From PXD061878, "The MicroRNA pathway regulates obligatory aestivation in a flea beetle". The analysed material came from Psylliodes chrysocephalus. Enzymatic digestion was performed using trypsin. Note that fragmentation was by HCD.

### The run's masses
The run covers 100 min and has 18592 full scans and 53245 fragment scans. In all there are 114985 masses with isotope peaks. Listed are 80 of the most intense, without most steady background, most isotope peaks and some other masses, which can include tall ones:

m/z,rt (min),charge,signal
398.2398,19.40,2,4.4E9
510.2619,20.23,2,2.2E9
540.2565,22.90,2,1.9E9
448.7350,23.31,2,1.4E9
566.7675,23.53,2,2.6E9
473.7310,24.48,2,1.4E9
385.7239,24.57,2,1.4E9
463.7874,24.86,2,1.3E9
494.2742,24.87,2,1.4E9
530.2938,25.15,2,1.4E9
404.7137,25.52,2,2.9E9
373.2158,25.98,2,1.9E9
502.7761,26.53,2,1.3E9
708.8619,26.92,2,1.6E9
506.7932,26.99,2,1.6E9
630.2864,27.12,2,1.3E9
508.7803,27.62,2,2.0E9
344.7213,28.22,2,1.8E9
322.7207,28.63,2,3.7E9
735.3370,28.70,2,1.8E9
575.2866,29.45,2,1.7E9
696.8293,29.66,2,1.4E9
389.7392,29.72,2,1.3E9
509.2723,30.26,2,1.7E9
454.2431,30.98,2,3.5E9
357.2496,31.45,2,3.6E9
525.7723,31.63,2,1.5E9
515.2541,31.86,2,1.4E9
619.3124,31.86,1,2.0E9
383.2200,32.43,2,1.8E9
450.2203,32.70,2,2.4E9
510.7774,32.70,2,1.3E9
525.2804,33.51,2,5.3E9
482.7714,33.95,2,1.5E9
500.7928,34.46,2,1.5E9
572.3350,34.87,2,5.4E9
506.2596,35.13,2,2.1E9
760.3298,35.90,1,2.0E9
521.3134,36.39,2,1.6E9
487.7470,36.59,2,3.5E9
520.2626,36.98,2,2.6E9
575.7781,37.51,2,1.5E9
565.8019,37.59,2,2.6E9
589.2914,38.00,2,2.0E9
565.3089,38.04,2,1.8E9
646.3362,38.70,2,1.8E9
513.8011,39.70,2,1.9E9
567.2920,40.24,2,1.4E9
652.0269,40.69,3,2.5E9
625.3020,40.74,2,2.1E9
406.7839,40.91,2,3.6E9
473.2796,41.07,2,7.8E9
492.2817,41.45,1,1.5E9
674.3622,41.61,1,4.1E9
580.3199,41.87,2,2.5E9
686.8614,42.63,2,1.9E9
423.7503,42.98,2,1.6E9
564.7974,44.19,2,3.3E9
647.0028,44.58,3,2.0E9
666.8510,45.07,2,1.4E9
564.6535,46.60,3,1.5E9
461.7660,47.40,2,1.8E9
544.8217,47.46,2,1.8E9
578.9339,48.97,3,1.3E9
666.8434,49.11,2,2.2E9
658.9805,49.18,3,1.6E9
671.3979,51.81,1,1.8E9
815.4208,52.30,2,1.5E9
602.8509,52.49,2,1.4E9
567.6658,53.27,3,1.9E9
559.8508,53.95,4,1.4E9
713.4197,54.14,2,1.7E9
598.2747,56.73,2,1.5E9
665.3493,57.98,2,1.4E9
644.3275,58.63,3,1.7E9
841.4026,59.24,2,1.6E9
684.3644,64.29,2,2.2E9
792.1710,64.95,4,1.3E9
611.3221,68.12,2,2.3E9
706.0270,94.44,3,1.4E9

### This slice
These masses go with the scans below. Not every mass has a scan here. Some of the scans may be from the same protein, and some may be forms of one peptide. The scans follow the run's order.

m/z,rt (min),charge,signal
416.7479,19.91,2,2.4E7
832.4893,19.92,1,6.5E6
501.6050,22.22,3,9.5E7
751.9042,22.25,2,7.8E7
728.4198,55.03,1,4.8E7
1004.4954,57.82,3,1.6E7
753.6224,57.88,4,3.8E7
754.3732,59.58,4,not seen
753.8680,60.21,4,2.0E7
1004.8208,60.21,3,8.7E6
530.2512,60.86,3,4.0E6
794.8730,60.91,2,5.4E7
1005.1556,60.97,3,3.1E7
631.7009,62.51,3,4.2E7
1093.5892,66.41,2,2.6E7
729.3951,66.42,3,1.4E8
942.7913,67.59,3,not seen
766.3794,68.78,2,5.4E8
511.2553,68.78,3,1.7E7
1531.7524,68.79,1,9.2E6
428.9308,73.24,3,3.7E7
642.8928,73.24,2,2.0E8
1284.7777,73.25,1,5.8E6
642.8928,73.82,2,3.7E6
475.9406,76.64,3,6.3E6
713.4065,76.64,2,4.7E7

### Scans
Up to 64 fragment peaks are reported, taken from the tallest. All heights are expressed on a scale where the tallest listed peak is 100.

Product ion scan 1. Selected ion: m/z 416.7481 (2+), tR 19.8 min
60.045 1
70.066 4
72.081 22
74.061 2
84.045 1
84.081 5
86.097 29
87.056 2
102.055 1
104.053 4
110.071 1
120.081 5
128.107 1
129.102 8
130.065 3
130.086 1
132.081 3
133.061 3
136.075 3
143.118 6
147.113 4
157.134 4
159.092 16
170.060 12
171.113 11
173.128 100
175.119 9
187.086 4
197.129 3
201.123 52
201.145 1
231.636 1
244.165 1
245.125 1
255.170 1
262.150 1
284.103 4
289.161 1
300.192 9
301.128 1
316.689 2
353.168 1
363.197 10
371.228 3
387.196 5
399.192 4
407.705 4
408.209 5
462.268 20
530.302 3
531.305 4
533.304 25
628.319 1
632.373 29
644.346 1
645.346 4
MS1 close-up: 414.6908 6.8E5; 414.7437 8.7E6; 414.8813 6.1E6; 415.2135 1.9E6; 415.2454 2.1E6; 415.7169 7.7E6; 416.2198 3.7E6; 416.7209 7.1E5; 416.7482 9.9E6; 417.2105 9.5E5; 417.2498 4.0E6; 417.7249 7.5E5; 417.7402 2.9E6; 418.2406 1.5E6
Match: SIVAVTSR [99%]
Ions assigned: 60.05: a1 | 72.08: imm. V | 74.06: imm. T | 86.10: imm. L/I | 143.12: internal VA-28 | 171.11: internal VA | 173.13: a2 | 175.12: y1 | 201.12: b2 | 231.64: y4(2+) | 245.13: y2-17 | 262.15: y2 | 300.19: b3 | 316.69: y6(2+) | 363.20: y3 | 371.23: b4 | 462.27: y4 | 533.30: y5 | 632.37: y6

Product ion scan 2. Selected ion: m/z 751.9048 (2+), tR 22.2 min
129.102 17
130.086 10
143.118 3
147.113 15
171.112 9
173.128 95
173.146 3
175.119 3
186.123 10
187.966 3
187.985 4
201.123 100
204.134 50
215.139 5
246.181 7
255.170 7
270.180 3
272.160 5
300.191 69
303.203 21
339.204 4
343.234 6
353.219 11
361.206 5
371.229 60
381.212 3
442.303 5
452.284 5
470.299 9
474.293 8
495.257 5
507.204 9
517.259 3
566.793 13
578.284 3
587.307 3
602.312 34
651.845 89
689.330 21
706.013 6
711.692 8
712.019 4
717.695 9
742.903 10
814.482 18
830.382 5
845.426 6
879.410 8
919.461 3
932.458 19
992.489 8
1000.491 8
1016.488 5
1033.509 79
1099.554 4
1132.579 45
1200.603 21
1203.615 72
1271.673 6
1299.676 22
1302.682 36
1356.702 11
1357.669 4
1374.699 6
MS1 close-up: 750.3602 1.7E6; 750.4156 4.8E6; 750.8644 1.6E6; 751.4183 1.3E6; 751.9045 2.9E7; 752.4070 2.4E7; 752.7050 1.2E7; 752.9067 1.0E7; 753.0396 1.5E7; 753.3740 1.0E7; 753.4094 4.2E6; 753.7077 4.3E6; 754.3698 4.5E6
Against scan 1, the neutral mass is about 670.31 Da heavier. Recurring here: that scan's b2, b3 and b4. Moved by the same mass, divided by the ion's charge: that scan's y1 to 845.43 (y7 here), y2 to 932.46 (y8 here), y3 to 1033.51 (y9 here), y4 to 1132.58 (y10 here), y4(2+) to 566.79 (y10(2+) here).
Match: SIVAVTSRPC(cam)EVGK [99%]
Ions assigned: 129.10: y1-18 | 130.09: y1-17 | 143.12: internal VA-28 | 147.11: y1 | 171.11: internal VA | 173.13: a2 | 186.12: y2-18 | 201.12: b2 | 204.13: y2 | 270.18: internal VAV | 272.16: internal AVT | 300.19: b3 | 303.20: y3 | 343.23: a4 | 353.22: b4-18 | 371.23: b4 | 442.30: a5 | 452.28: b5-18 | 470.30: b5 | 517.26: y9(2+) | 566.79: y10(2+) | 602.31: y11(2+) | 651.85: y12(2+) | 689.33: y6 | 742.90: precursor-18(2+) | 814.48: b8 | 845.43: y7 | 932.46: y8 | 1016.49: y9-17 | 1033.51: y9 | 1132.58: y10 | 1200.60: b11 | 1203.62: y11 | 1271.67: a12 | 1299.68: b12 | 1302.68: y12 | 1356.70: b13

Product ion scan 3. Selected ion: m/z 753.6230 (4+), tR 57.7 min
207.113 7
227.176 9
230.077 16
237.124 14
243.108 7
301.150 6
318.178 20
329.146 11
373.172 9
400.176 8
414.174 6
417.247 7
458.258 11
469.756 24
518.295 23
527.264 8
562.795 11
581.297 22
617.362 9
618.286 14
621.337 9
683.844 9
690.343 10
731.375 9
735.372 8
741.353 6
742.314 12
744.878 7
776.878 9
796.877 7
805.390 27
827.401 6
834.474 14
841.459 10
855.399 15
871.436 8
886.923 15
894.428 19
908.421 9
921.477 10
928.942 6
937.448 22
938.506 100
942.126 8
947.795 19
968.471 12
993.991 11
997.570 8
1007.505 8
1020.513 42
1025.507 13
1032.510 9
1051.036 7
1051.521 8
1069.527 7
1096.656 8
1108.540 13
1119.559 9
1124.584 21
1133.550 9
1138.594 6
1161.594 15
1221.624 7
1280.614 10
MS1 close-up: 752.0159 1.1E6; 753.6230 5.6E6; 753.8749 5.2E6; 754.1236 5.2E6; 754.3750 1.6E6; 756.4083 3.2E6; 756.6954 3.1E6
Match: GINDVEFHLITYGGENQWPSHVTVNGK [99%]
Ions assigned: 227.18: internal LI | 230.08: internal ND | 243.11: internal NQ | 301.15: y3-17 | 318.18: y3 | 329.15: internal NDV | 417.25: y4 | 469.76: y9(2+) | 518.30: y5 | 527.26: internal EFHL | 562.80: y10(2+) | 617.36: y6 | 621.34: internal PSHVTV | 683.84: y12(2+) | 776.88: y14(2+) | 796.88: y15-17(2+) | 805.39: y15(2+) | 841.46: y8 | 871.44: y23(3+) | 886.92: y16(2+) | 921.48: y9-17 | 928.94: y17-17(2+) | 937.45: y17(2+) | 938.51: y9 | 947.80: y25(3+) | 993.99: y18(2+) | 1007.51: b9-18 | 1025.51: b9 | 1124.58: y10 | 1138.59: b10 | 1221.62: b11-18

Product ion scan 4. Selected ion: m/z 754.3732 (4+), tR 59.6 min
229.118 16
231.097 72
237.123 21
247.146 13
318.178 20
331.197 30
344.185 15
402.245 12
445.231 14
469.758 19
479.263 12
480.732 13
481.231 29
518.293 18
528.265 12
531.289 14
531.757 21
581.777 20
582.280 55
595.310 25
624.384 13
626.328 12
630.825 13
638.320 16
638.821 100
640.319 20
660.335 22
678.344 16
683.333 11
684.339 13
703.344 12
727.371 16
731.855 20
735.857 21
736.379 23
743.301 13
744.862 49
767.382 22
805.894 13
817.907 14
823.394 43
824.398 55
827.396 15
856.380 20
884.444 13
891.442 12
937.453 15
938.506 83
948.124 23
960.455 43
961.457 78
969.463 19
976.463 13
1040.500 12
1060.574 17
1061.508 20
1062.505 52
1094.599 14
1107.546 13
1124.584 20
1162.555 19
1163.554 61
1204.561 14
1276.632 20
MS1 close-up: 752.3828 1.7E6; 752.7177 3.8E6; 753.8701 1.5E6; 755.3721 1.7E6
Match: GINDVEFHLITYGGENQWPSHVTVNGK as its M+3 isotope [45%] / GINDVEFHLITYGGEN(deam)QWPSHVTVNGK as its M+2 isotope [10%]
Ions assigned under the best match: 318.18: y3 | 469.76: y9(2+) | 518.29: y5 | 823.39: b15(2+) | 937.45: y17(2+) | 938.51: y9 | 1124.58: y10

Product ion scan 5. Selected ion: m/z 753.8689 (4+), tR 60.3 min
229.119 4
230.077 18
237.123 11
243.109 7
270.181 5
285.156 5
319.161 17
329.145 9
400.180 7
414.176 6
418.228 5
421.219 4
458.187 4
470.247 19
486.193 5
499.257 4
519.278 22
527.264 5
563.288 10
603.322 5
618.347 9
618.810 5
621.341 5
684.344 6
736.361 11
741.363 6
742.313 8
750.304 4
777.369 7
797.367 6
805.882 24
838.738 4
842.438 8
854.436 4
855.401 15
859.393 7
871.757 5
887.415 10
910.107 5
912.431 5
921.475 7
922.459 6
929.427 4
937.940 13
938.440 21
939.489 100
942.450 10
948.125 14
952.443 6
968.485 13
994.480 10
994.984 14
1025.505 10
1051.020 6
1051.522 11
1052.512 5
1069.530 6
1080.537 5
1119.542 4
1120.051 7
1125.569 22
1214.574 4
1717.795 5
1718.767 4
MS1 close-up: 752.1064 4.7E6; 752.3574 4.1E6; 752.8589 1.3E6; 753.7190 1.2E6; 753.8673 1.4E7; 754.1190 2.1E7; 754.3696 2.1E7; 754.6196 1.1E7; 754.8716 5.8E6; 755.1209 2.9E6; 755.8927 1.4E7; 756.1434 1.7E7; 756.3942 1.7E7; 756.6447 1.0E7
Relative to scan 3, the neutral mass is about 0.98 Da heavier. The peaks in common include that scan's b9. Shifted by that mass: that scan's y3 to 319.16, y4 to 418.23, y5 to 519.28, y6 to 618.35, y8 to 842.44.
Match: GINDVEFHLITYGGENQWPSHVTVN(deam)GK [95%]
Ions assigned: 229.12: internal VE | 230.08: internal ND | 243.11: internal NQ | 285.16: b3 | 319.16: y3 | 329.15: internal NDV | 400.18: b4 | 414.18: internal EFH | 418.23: y4 | 421.22: internal PSHV | 458.19: internal NDVE | 470.25: y9(2+) | 499.26: b5 | 519.28: y5 | 527.26: internal EFHL | 563.29: y10(2+) | 618.35: y6 | 618.81: y11-17(2+) | 684.34: y12(2+) | 777.37: y14(2+) | 797.37: y15-17(2+) | 805.88: y15(2+) | 838.74: y22(3+) | 842.44: y8 | 871.76: y23(3+) | 887.42: y16(2+) | 910.11: y24(3+) | 912.43: b8 | 921.48: y9-18 | 922.46: y9-17 | 929.43: y17-17(2+) | 937.94: y17(2+) | 938.44: y17(2+) iso1 | 939.49: y9 | 948.13: y25(3+) | 994.48: y18(2+) | 994.98: y18(2+) iso1 | 1025.51: b9 | 1051.02: y19(2+) | 1051.52: y19(2+) iso1 | 1119.54: y20(2+) | 1120.05: y20(2+) iso1 | 1125.57: y10

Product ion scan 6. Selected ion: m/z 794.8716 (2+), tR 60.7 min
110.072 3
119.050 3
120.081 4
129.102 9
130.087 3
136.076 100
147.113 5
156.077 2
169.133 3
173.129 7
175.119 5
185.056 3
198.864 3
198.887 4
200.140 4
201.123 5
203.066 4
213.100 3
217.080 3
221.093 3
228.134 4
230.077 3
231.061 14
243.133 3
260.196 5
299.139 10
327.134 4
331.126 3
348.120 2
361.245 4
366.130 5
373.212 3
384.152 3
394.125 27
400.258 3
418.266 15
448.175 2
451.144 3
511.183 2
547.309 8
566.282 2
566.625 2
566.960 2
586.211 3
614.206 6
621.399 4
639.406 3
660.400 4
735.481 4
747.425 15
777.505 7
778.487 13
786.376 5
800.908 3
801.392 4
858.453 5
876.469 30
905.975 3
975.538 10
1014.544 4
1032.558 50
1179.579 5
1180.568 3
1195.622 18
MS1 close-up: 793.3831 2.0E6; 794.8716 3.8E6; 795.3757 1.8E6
Match: DDYYGVESLEGTLK [99%]
Ions assigned: 129.10: y1-18 | 130.09: y1-17 | 136.08: imm. Y | 147.11: y1 | 173.13: internal SL-28 | 201.12: internal SL | 203.07: a2 | 217.08: internal ES | 221.09: internal YG | 231.06: b2 | 243.13: internal LE | 260.20: y2 | 299.14: internal YY-28 | 327.13: internal YY | 361.25: y3 | 366.13: a3 | 394.13: b3 | 400.26: y4-18 | 418.27: y4 | 547.31: y5 | 586.21: a5 | 614.21: b5 | 747.43: y7 | 858.45: y8-18 | 876.47: y8 | 975.54: y9 | 1014.54: y10-18 | 1032.56: y10 | 1195.62: y11

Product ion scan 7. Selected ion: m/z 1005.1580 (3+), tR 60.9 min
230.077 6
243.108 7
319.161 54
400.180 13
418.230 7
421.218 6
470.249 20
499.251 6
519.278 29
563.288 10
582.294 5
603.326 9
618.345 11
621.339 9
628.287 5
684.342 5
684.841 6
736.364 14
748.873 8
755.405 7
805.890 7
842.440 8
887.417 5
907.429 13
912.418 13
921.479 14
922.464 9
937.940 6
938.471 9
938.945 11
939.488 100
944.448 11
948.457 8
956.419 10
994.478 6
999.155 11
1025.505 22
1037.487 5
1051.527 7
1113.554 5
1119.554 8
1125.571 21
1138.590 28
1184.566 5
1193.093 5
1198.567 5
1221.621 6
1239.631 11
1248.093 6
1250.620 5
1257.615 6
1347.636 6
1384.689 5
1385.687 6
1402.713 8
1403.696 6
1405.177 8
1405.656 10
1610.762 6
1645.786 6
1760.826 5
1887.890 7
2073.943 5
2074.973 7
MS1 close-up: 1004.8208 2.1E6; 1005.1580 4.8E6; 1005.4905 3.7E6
Match: GINDVEFHLITYGGENQWPSHVTVN(deam)GK as its M+1 isotope [90%]
Ions assigned: 230.08: internal ND | 243.11: internal NQ | 319.16: y3 | 400.18: b4 | 418.23: y4 | 421.22: internal PSHV | 470.25: y9(2+) | 499.25: b5 | 519.28: y5 | 563.29: y10(2+) | 618.35: y6 | 621.34: internal PSHVTV | 628.29: b6 | 684.34: y12(2+) | 684.84: y12(2+) iso1 | 755.41: y7 | 805.89: y15(2+) | 842.44: y8 | 887.42: y16(2+) | 912.42: b8 | 921.48: y9-18 | 922.46: y9-17 | 937.94: y17(2+) | 939.49: y9 | 944.45: b17(2+) | 994.48: y18(2+) | 999.16: precursor-17(3+) | 1025.51: b9 | 1037.49: b18(2+) | 1119.55: y20(2+) | 1125.57: y10 | 1138.59: b10 | 1184.57: y21-17(2+) | 1193.09: y21(2+) | 1221.62: b11-18 | 1239.63: b11 | 1257.62: y22(2+) | 1347.64: b24(2+) | 1384.69: b12-18 | 1385.69: b12-17 | 1402.71: b12 | 1405.18: b25(2+) | 1610.76: y15 | 1645.79: b15 | 1887.89: b17 | 2073.94: b18

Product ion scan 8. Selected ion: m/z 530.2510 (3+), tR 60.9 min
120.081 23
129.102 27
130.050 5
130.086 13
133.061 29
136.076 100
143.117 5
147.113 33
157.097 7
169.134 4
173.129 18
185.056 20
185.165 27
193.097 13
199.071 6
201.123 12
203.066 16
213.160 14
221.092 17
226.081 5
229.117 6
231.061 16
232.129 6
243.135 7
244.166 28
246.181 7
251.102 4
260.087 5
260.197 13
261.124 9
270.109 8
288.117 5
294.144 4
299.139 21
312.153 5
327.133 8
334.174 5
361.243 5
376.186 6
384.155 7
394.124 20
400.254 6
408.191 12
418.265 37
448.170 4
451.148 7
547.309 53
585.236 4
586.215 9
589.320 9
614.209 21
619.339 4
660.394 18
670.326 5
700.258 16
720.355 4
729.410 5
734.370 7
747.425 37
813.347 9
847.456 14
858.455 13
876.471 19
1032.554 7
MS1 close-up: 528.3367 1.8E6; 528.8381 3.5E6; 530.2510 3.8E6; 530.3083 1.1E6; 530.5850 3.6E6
Same neutral mass as scan 6, in a different charge state and at about the same time. Shared peaks include scan 6's y1, y2, y3, y4, y5, y7, y8 and y10.
Match: DDYYGVESLEGTLK [99%]
Ions assigned: 129.10: y1-18 | 130.09: y1-17 | 136.08: imm. Y | 147.11: y1 | 157.10: internal GV | 193.10: internal YG-28 | 201.12: y4-17(2+) | 203.07: a2 | 221.09: internal YG | 229.12: internal VE | 231.06: b2 | 243.14: internal LE | 260.20: y2 | 270.11: internal EGT-18 | 288.12: internal EGT | 299.14: internal YY-28 | 327.13: internal YY | 361.24: y3 | 384.16: internal YYG | 394.12: b3 | 400.25: y4-18 | 418.27: y4 | 547.31: y5 | 586.22: a5 | 614.21: b5 | 660.39: y6 | 729.41: y7-18 | 747.43: y7 | 858.46: y8-18 | 876.47: y8 | 1032.55: y10

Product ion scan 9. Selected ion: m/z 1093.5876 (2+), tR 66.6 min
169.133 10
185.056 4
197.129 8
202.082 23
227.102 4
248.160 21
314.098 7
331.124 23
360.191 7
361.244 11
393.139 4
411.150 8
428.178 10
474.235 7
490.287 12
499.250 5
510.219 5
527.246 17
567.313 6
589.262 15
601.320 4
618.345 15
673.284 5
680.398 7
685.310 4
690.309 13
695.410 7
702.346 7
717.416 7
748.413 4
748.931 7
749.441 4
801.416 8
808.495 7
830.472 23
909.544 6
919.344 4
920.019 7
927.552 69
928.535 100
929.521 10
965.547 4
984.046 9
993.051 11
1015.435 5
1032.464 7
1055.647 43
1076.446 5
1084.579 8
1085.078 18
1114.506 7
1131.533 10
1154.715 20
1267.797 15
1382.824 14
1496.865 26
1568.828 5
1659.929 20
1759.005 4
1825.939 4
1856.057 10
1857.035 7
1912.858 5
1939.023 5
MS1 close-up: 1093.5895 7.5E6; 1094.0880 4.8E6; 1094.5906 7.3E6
Match: SNEPVYNDLVKPLVQEITK [99%]
Ions assigned: 169.13: internal PV-28 | 185.06: b2-17 | 197.13: internal PV | 202.08: b2 | 227.10: internal EP | 248.16: y2 | 314.10: b3-17 | 331.12: b3 | 360.19: internal PVY | 361.24: y3 | 393.14: internal YND | 411.15: b4-17 | 428.18: b4 | 474.24: internal PVYN | 490.29: y4 | 499.25: a5 | 510.22: b5-17 | 527.25: b5 | 567.31: internal PLVQE | 589.26: internal PVYND | 601.32: y5-17 | 618.35: y5 | 673.28: b6-17 | 680.40: internal PLVQEI | 690.31: b6 | 702.35: internal PVYNDL | 717.42: y6 | 748.93: y13(2+) | 830.47: y14(2+) | 909.54: y8-18 | 920.02: y16-17(2+) | 927.55: y8 | 928.54: y16(2+) | 984.05: y17-18(2+) | 993.05: y17(2+) | 1015.44: b9-17 | 1032.46: b9 | 1055.65: y9 | 1084.58: precursor-18(2+) | 1085.08: precursor-17(2+) | 1114.51: b10-17 | 1131.53: b10 | 1154.72: y10 | 1267.80: y11 | 1382.82: y12 | 1496.87: y13 | 1568.83: b14 | 1659.93: y14 | 1759.01: y15 | 1825.94: b16 | 1856.06: y16 | 1939.02: b17

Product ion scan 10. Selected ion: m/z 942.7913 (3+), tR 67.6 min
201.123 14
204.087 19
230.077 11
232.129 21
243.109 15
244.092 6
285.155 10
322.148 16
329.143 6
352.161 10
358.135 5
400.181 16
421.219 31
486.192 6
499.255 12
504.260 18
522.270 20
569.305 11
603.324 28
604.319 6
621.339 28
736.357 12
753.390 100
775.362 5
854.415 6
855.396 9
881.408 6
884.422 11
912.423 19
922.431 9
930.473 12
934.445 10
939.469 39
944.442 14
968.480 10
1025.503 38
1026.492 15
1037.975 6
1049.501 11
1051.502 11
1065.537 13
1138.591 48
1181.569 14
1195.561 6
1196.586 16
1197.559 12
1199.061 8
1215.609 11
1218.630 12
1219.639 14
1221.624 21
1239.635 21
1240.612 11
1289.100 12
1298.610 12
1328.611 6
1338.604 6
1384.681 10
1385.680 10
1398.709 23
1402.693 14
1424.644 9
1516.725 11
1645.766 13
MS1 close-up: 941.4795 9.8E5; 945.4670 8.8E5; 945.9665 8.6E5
Compared with scan 3, the neutral mass is about 185.11 Da lighter. Recurring here: scan 3's b9 and b10. Moved by the same mass: scan 3's y4 to 232.13 (y2 here), y9 to 753.39 (y7 here), y10 to 939.47 (y8 here).
Match: GINDVEFHLITYGGENQWPSHVTVN [99%]
Ions assigned: 201.12: internal VT | 230.08: internal ND | 232.13: y2 | 243.11: internal NQ | 244.09: internal EN | 285.16: b3 | 322.15: internal PSH | 329.14: internal NDV | 358.14: internal GGEN | 400.18: b4 | 421.22: internal PSHV | 499.26: b5 | 504.26: b9-18(2+) | 522.27: internal PSHVT | 569.31: y5 | 621.34: internal PSHVTV | 736.36: y7-17 | 753.39: y7 | 775.36: b7 | 884.42: a8 | 912.42: b8 | 922.43: y8-17 | 939.47: y8 | 944.44: b17(2+) | 1025.50: b9 | 1026.49: y18(2+) | 1049.50: y9-18 | 1138.59: b10 | 1181.57: y10 | 1221.62: b11-18 | 1239.64: b11 | 1289.10: b23-18(2+) | 1328.61: y23(2+) | 1384.68: b12-18 | 1385.68: b12-17 | 1402.69: b12 | 1424.64: y13 | 1516.73: b14 | 1645.77: b15

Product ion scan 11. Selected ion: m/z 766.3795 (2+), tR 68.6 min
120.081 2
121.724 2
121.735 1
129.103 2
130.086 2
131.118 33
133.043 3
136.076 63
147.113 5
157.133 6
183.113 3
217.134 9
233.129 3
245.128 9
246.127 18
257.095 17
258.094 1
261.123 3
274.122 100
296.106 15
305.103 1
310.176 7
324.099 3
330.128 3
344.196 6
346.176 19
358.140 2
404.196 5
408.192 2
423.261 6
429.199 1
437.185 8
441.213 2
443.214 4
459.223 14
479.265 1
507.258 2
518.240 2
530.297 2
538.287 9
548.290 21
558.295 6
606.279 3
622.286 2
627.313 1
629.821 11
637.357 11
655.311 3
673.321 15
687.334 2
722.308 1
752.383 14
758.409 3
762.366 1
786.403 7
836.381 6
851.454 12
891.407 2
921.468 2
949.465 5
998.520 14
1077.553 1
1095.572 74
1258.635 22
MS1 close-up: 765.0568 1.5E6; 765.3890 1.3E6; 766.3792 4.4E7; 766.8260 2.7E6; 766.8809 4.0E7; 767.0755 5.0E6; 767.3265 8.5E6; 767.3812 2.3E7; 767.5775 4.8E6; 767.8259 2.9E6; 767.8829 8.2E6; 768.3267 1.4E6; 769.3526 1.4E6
Match: LC(cam)YPFVDVDLYK [99%]
Ions assigned: 120.08: imm. F | 129.10: y1-18 | 130.09: y1-17 | 133.04: imm. C(cam) | 136.08: imm. Y | 147.11: y1 | 217.13: internal PF-28 | 233.13: internal YP-28 | 245.13: internal PF | 246.13: a2 | 261.12: internal YP | 274.12: b2 | 296.11: internal C(cam)Y-28 | 310.18: y2 | 324.10: internal C(cam)Y | 330.13: internal DVD | 344.20: internal PFV | 408.19: internal YPF | 423.26: y3 | 429.20: internal VDVD | 437.19: b3 | 443.21: internal DVDL | 459.22: internal PFVD | 507.26: internal YPFV | 538.29: y4 | 548.29: y9(2+) | 558.30: internal PFVDV | 629.82: y10(2+) | 637.36: y5 | 673.32: internal PFVDVD | 752.38: y6 | 762.37: b6-18 | 851.45: y7 | 998.52: y8 | 1077.55: y9-18 | 1095.57: y9 | 1258.64: y10

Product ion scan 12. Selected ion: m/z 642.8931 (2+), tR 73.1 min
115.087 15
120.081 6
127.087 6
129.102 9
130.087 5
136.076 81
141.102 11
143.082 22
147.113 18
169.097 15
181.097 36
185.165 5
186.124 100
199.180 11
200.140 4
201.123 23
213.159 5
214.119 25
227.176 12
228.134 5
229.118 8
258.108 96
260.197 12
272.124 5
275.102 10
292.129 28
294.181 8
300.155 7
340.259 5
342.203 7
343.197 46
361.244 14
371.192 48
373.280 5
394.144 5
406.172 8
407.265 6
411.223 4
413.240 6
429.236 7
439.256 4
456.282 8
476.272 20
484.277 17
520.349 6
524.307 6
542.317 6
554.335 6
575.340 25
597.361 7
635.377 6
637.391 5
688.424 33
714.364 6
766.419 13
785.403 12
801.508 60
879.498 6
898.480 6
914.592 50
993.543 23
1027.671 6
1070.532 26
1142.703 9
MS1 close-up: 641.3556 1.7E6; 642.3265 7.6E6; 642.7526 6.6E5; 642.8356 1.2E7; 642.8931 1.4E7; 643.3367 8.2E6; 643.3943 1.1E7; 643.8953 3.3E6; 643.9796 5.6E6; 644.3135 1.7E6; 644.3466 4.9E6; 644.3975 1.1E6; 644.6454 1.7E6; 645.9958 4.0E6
Match: AADIILLVDTIK [99%]
Ions assigned: 115.09: a2 | 129.10: y1-18 | 130.09: y1-17 | 143.08: b2 | 147.11: y1 | 185.17: internal LV-28 | 199.18: internal II-28 | 201.12: internal DI-28 | 213.16: internal LV | 227.18: internal II | 229.12: internal DI | 258.11: b3 | 260.20: y2 | 300.16: internal ADI | 340.26: internal IIL | 342.20: internal DII | 343.20: a4 | 361.24: y3 | 371.19: b4 | 413.24: internal ADII | 429.24: internal LVDT | 456.28: a5 | 476.27: y4 | 484.28: b5 | 575.34: y5 | 597.36: b6 | 688.42: y6 | 801.51: y7 | 914.59: y8 | 1027.67: y9 | 1142.70: y10

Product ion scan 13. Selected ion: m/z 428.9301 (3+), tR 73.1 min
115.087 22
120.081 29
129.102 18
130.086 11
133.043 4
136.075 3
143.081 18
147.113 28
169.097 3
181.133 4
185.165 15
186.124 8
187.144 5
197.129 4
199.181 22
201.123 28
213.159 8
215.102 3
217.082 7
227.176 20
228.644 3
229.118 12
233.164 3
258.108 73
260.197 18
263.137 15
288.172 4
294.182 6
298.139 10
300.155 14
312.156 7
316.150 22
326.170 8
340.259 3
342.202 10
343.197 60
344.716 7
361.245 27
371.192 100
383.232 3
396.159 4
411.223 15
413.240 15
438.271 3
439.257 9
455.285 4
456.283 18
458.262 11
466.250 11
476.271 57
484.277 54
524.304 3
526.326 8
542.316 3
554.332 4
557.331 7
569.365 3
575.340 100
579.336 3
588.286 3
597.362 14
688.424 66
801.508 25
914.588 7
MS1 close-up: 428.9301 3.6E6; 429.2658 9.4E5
The same neutral mass as scan 12, in a different charge state and at about the same time. Recurring here: that scan's y1, y2, y3, y4, y5, y6, y7 and y8.
Match: AADIILLVDTIK [99%]
Ions assigned: 115.09: a2 | 129.10: y1-18 | 130.09: y1-17 | 143.08: b2 | 147.11: y1 | 185.17: internal LV-28 | 199.18: internal II-28 | 201.12: internal DI-28 | 213.16: internal LV | 215.10: internal VD | 217.08: internal DT | 227.18: internal II | 229.12: internal DI | 258.11: b3 | 260.20: y2 | 288.17: y5(2+) | 298.14: internal VDT-18 | 300.16: internal ADI | 316.15: internal VDT | 340.26: internal IIL | 342.20: internal DII | 343.20: a4 | 344.72: y6(2+) | 361.25: y3 | 371.19: b4 | 413.24: internal ADII | 455.29: internal DIIL | 456.28: a5 | 458.26: y4-18 | 476.27: y4 | 484.28: b5 | 557.33: y5-18 | 569.37: a6 | 575.34: y5 | 597.36: b6 | 688.42: y6 | 801.51: y7 | 914.59: y8

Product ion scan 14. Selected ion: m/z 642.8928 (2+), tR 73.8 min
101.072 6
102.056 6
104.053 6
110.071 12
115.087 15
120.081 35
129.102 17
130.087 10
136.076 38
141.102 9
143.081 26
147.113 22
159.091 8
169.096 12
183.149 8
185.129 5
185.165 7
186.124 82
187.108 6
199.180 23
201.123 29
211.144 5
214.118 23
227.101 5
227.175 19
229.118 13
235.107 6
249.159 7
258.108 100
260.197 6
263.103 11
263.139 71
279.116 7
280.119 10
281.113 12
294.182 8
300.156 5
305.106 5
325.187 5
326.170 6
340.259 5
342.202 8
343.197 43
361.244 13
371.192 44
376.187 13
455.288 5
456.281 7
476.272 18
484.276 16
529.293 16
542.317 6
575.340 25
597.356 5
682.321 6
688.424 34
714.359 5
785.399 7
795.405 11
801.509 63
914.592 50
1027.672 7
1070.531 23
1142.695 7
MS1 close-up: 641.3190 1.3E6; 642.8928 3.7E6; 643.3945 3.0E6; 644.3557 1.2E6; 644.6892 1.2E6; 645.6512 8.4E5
Same precursor as scan 12. Recurring here: scan 12's y3, y4, y5, y6, y7, y8, y9 and y10.
Match: AADIILLVDTIK [99%]
Ions assigned: 115.09: a2 | 129.10: y1-18 | 130.09: y1-17 | 143.08: b2 | 147.11: y1 | 199.18: internal II-28 | 201.12: internal DI-28 | 227.18: internal II | 229.12: internal DI | 258.11: b3 | 260.20: y2 | 300.16: internal ADI | 340.26: internal IIL | 342.20: internal DII | 343.20: a4 | 361.24: y3 | 371.19: b4 | 455.29: internal DIIL | 456.28: a5 | 476.27: y4 | 484.28: b5 | 575.34: y5 | 597.36: b6 | 688.42: y6 | 801.51: y7 | 914.59: y8 | 1027.67: y9 | 1142.70: y10

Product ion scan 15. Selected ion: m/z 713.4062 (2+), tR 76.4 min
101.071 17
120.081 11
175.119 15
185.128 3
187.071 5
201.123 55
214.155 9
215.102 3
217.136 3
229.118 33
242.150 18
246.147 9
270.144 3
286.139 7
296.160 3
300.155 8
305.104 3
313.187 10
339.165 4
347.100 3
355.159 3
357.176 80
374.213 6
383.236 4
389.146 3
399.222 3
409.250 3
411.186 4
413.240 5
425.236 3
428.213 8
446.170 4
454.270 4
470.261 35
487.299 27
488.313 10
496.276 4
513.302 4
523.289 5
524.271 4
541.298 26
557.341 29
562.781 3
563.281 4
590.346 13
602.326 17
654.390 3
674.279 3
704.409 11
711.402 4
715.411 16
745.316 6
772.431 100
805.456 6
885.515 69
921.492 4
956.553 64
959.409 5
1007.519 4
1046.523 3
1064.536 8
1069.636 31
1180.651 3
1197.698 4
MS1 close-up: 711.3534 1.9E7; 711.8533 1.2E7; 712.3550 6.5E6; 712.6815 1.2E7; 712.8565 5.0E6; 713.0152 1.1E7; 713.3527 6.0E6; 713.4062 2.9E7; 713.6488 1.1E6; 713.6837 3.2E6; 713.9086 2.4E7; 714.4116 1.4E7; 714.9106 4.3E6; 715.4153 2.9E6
Match: DIQLALGLDLQAR [99%]
Ions assigned: 101.07: imm. Q | 175.12: y1 | 185.13: internal LA | 201.12: a2 | 214.16: internal IQ-28 | 229.12: b2 | 242.15: internal IQ | 286.14: internal GLD | 313.19: internal QLA | 339.17: b3-18 | 357.18: b3 | 374.21: y3 | 399.22: internal LGLD | 428.21: internal DLQA | 470.26: b4 | 487.30: y4 | 513.30: a5 | 523.29: b5-18 | 524.27: b5-17 | 541.30: b5 | 590.35: y11-18(2+) | 602.33: y5 | 711.40: b7 | 715.41: y6 | 772.43: y7 | 885.52: y8 | 956.55: y9 | 1069.64: y10 | 1180.65: b11 | 1197.70: y11

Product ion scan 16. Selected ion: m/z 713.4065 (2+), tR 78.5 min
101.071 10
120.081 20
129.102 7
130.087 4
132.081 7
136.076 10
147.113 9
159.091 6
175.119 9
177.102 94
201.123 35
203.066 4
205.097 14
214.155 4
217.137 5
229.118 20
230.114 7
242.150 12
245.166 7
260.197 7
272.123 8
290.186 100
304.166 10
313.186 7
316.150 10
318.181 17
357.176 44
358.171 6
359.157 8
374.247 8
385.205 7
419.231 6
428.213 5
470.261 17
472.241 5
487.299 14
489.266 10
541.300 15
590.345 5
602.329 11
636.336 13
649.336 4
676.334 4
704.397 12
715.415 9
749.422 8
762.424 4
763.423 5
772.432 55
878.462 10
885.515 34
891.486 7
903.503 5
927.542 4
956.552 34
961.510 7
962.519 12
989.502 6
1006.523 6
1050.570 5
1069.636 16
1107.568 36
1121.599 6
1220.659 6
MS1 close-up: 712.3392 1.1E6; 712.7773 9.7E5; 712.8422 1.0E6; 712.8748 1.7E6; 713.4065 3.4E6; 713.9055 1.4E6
Same precursor as scan 15, but 2 min later. Shared peaks include that scan's y1, y4, y5, y6, y7, y8, y9 and y10.
Match: DIQLALGLDLQAR [99%]
Ions assigned: 101.07: imm. Q | 175.12: y1 | 201.12: a2 | 229.12: b2 | 242.15: internal ALG | 313.19: internal QLA | 357.18: b3 | 428.21: internal DLQA | 470.26: b4 | 487.30: y4 | 541.30: b5 | 590.35: y11-18(2+) | 602.33: y5 | 704.40: precursor-18(2+) | 715.42: y6 | 772.43: y7 | 885.52: y8 | 956.55: y9 | 1069.64: y10

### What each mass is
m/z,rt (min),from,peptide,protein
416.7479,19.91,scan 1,SIVAVTSR,Apolipophorin (A0A9P0CET2)
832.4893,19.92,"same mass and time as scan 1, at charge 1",SIVAVTSR,Apolipophorin (A0A9P0CET2)
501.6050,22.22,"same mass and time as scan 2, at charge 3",SIVAVTSRPC(cam)EVGK,Apolipophorin (A0A9P0CET2)
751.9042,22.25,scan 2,SIVAVTSRPC(cam)EVGK,Apolipophorin (A0A9P0CET2)
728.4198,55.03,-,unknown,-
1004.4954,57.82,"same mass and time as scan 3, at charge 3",GINDVEFHLITYGGENQWPSHVTVNGK,Apolipophorin (A0A9P0CET2)
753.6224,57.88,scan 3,GINDVEFHLITYGGENQWPSHVTVNGK,Apolipophorin (A0A9P0CET2)
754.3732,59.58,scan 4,GINDVEFHLITYGGENQWPSHVTVNGK as its M+3 isotope (only a guess),"Apolipophorin (A0A9P0CET2), if the peptide is right"
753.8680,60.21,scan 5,GINDVEFHLITYGGENQWPSHVTVN(deam)GK,Apolipophorin (A0A9P0CET2)
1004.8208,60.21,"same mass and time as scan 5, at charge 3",GINDVEFHLITYGGENQWPSHVTVN(deam)GK,Apolipophorin (A0A9P0CET2)
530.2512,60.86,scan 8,DDYYGVESLEGTLK,Apolipophorin (A0A9P0CET2)
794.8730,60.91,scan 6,DDYYGVESLEGTLK,Apolipophorin (A0A9P0CET2)
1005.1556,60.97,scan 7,GINDVEFHLITYGGENQWPSHVTVN(deam)GK as its M+1 isotope,Apolipophorin (A0A9P0CET2)
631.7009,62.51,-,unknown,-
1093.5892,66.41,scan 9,SNEPVYNDLVKPLVQEITK,Apolipophorin (A0A9P0CET2)
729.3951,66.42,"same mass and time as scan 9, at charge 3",SNEPVYNDLVKPLVQEITK,Apolipophorin (A0A9P0CET2)
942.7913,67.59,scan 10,GINDVEFHLITYGGENQWPSHVTVN,Apolipophorin (A0A9P0CET2)
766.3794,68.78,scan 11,LC(cam)YPFVDVDLYK,Apolipophorin (A0A9P0CET2)
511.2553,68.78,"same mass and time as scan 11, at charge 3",LC(cam)YPFVDVDLYK,Apolipophorin (A0A9P0CET2)
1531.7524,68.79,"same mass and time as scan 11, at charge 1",LC(cam)YPFVDVDLYK,Apolipophorin (A0A9P0CET2)
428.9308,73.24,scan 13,AADIILLVDTIK,Apolipophorin (A0A9P0CET2)
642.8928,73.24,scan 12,AADIILLVDTIK,Apolipophorin (A0A9P0CET2)
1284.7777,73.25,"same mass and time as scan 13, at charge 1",AADIILLVDTIK,Apolipophorin (A0A9P0CET2)
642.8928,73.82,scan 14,AADIILLVDTIK,Apolipophorin (A0A9P0CET2)
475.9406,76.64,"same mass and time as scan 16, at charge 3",DIQLALGLDLQAR,Apolipophorin (A0A9P0CET2)
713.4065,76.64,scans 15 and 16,DIQLALGLDLQAR,Apolipophorin (A0A9P0CET2)

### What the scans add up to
- Scans 1, 2, 3, 5, 6, 7, 8, 9, 10, 11, 12, 13, 14, 15 and 16: 9 peptides of Apolipophorin (PSYICH_LOCUS3168, A0A9P0CET2). These scans cover residues 2992-3003, 3066-3096, 3102-3128, 3146-3172 and 3189-3202 of its 3356 residues. Scan 4 may belong here too.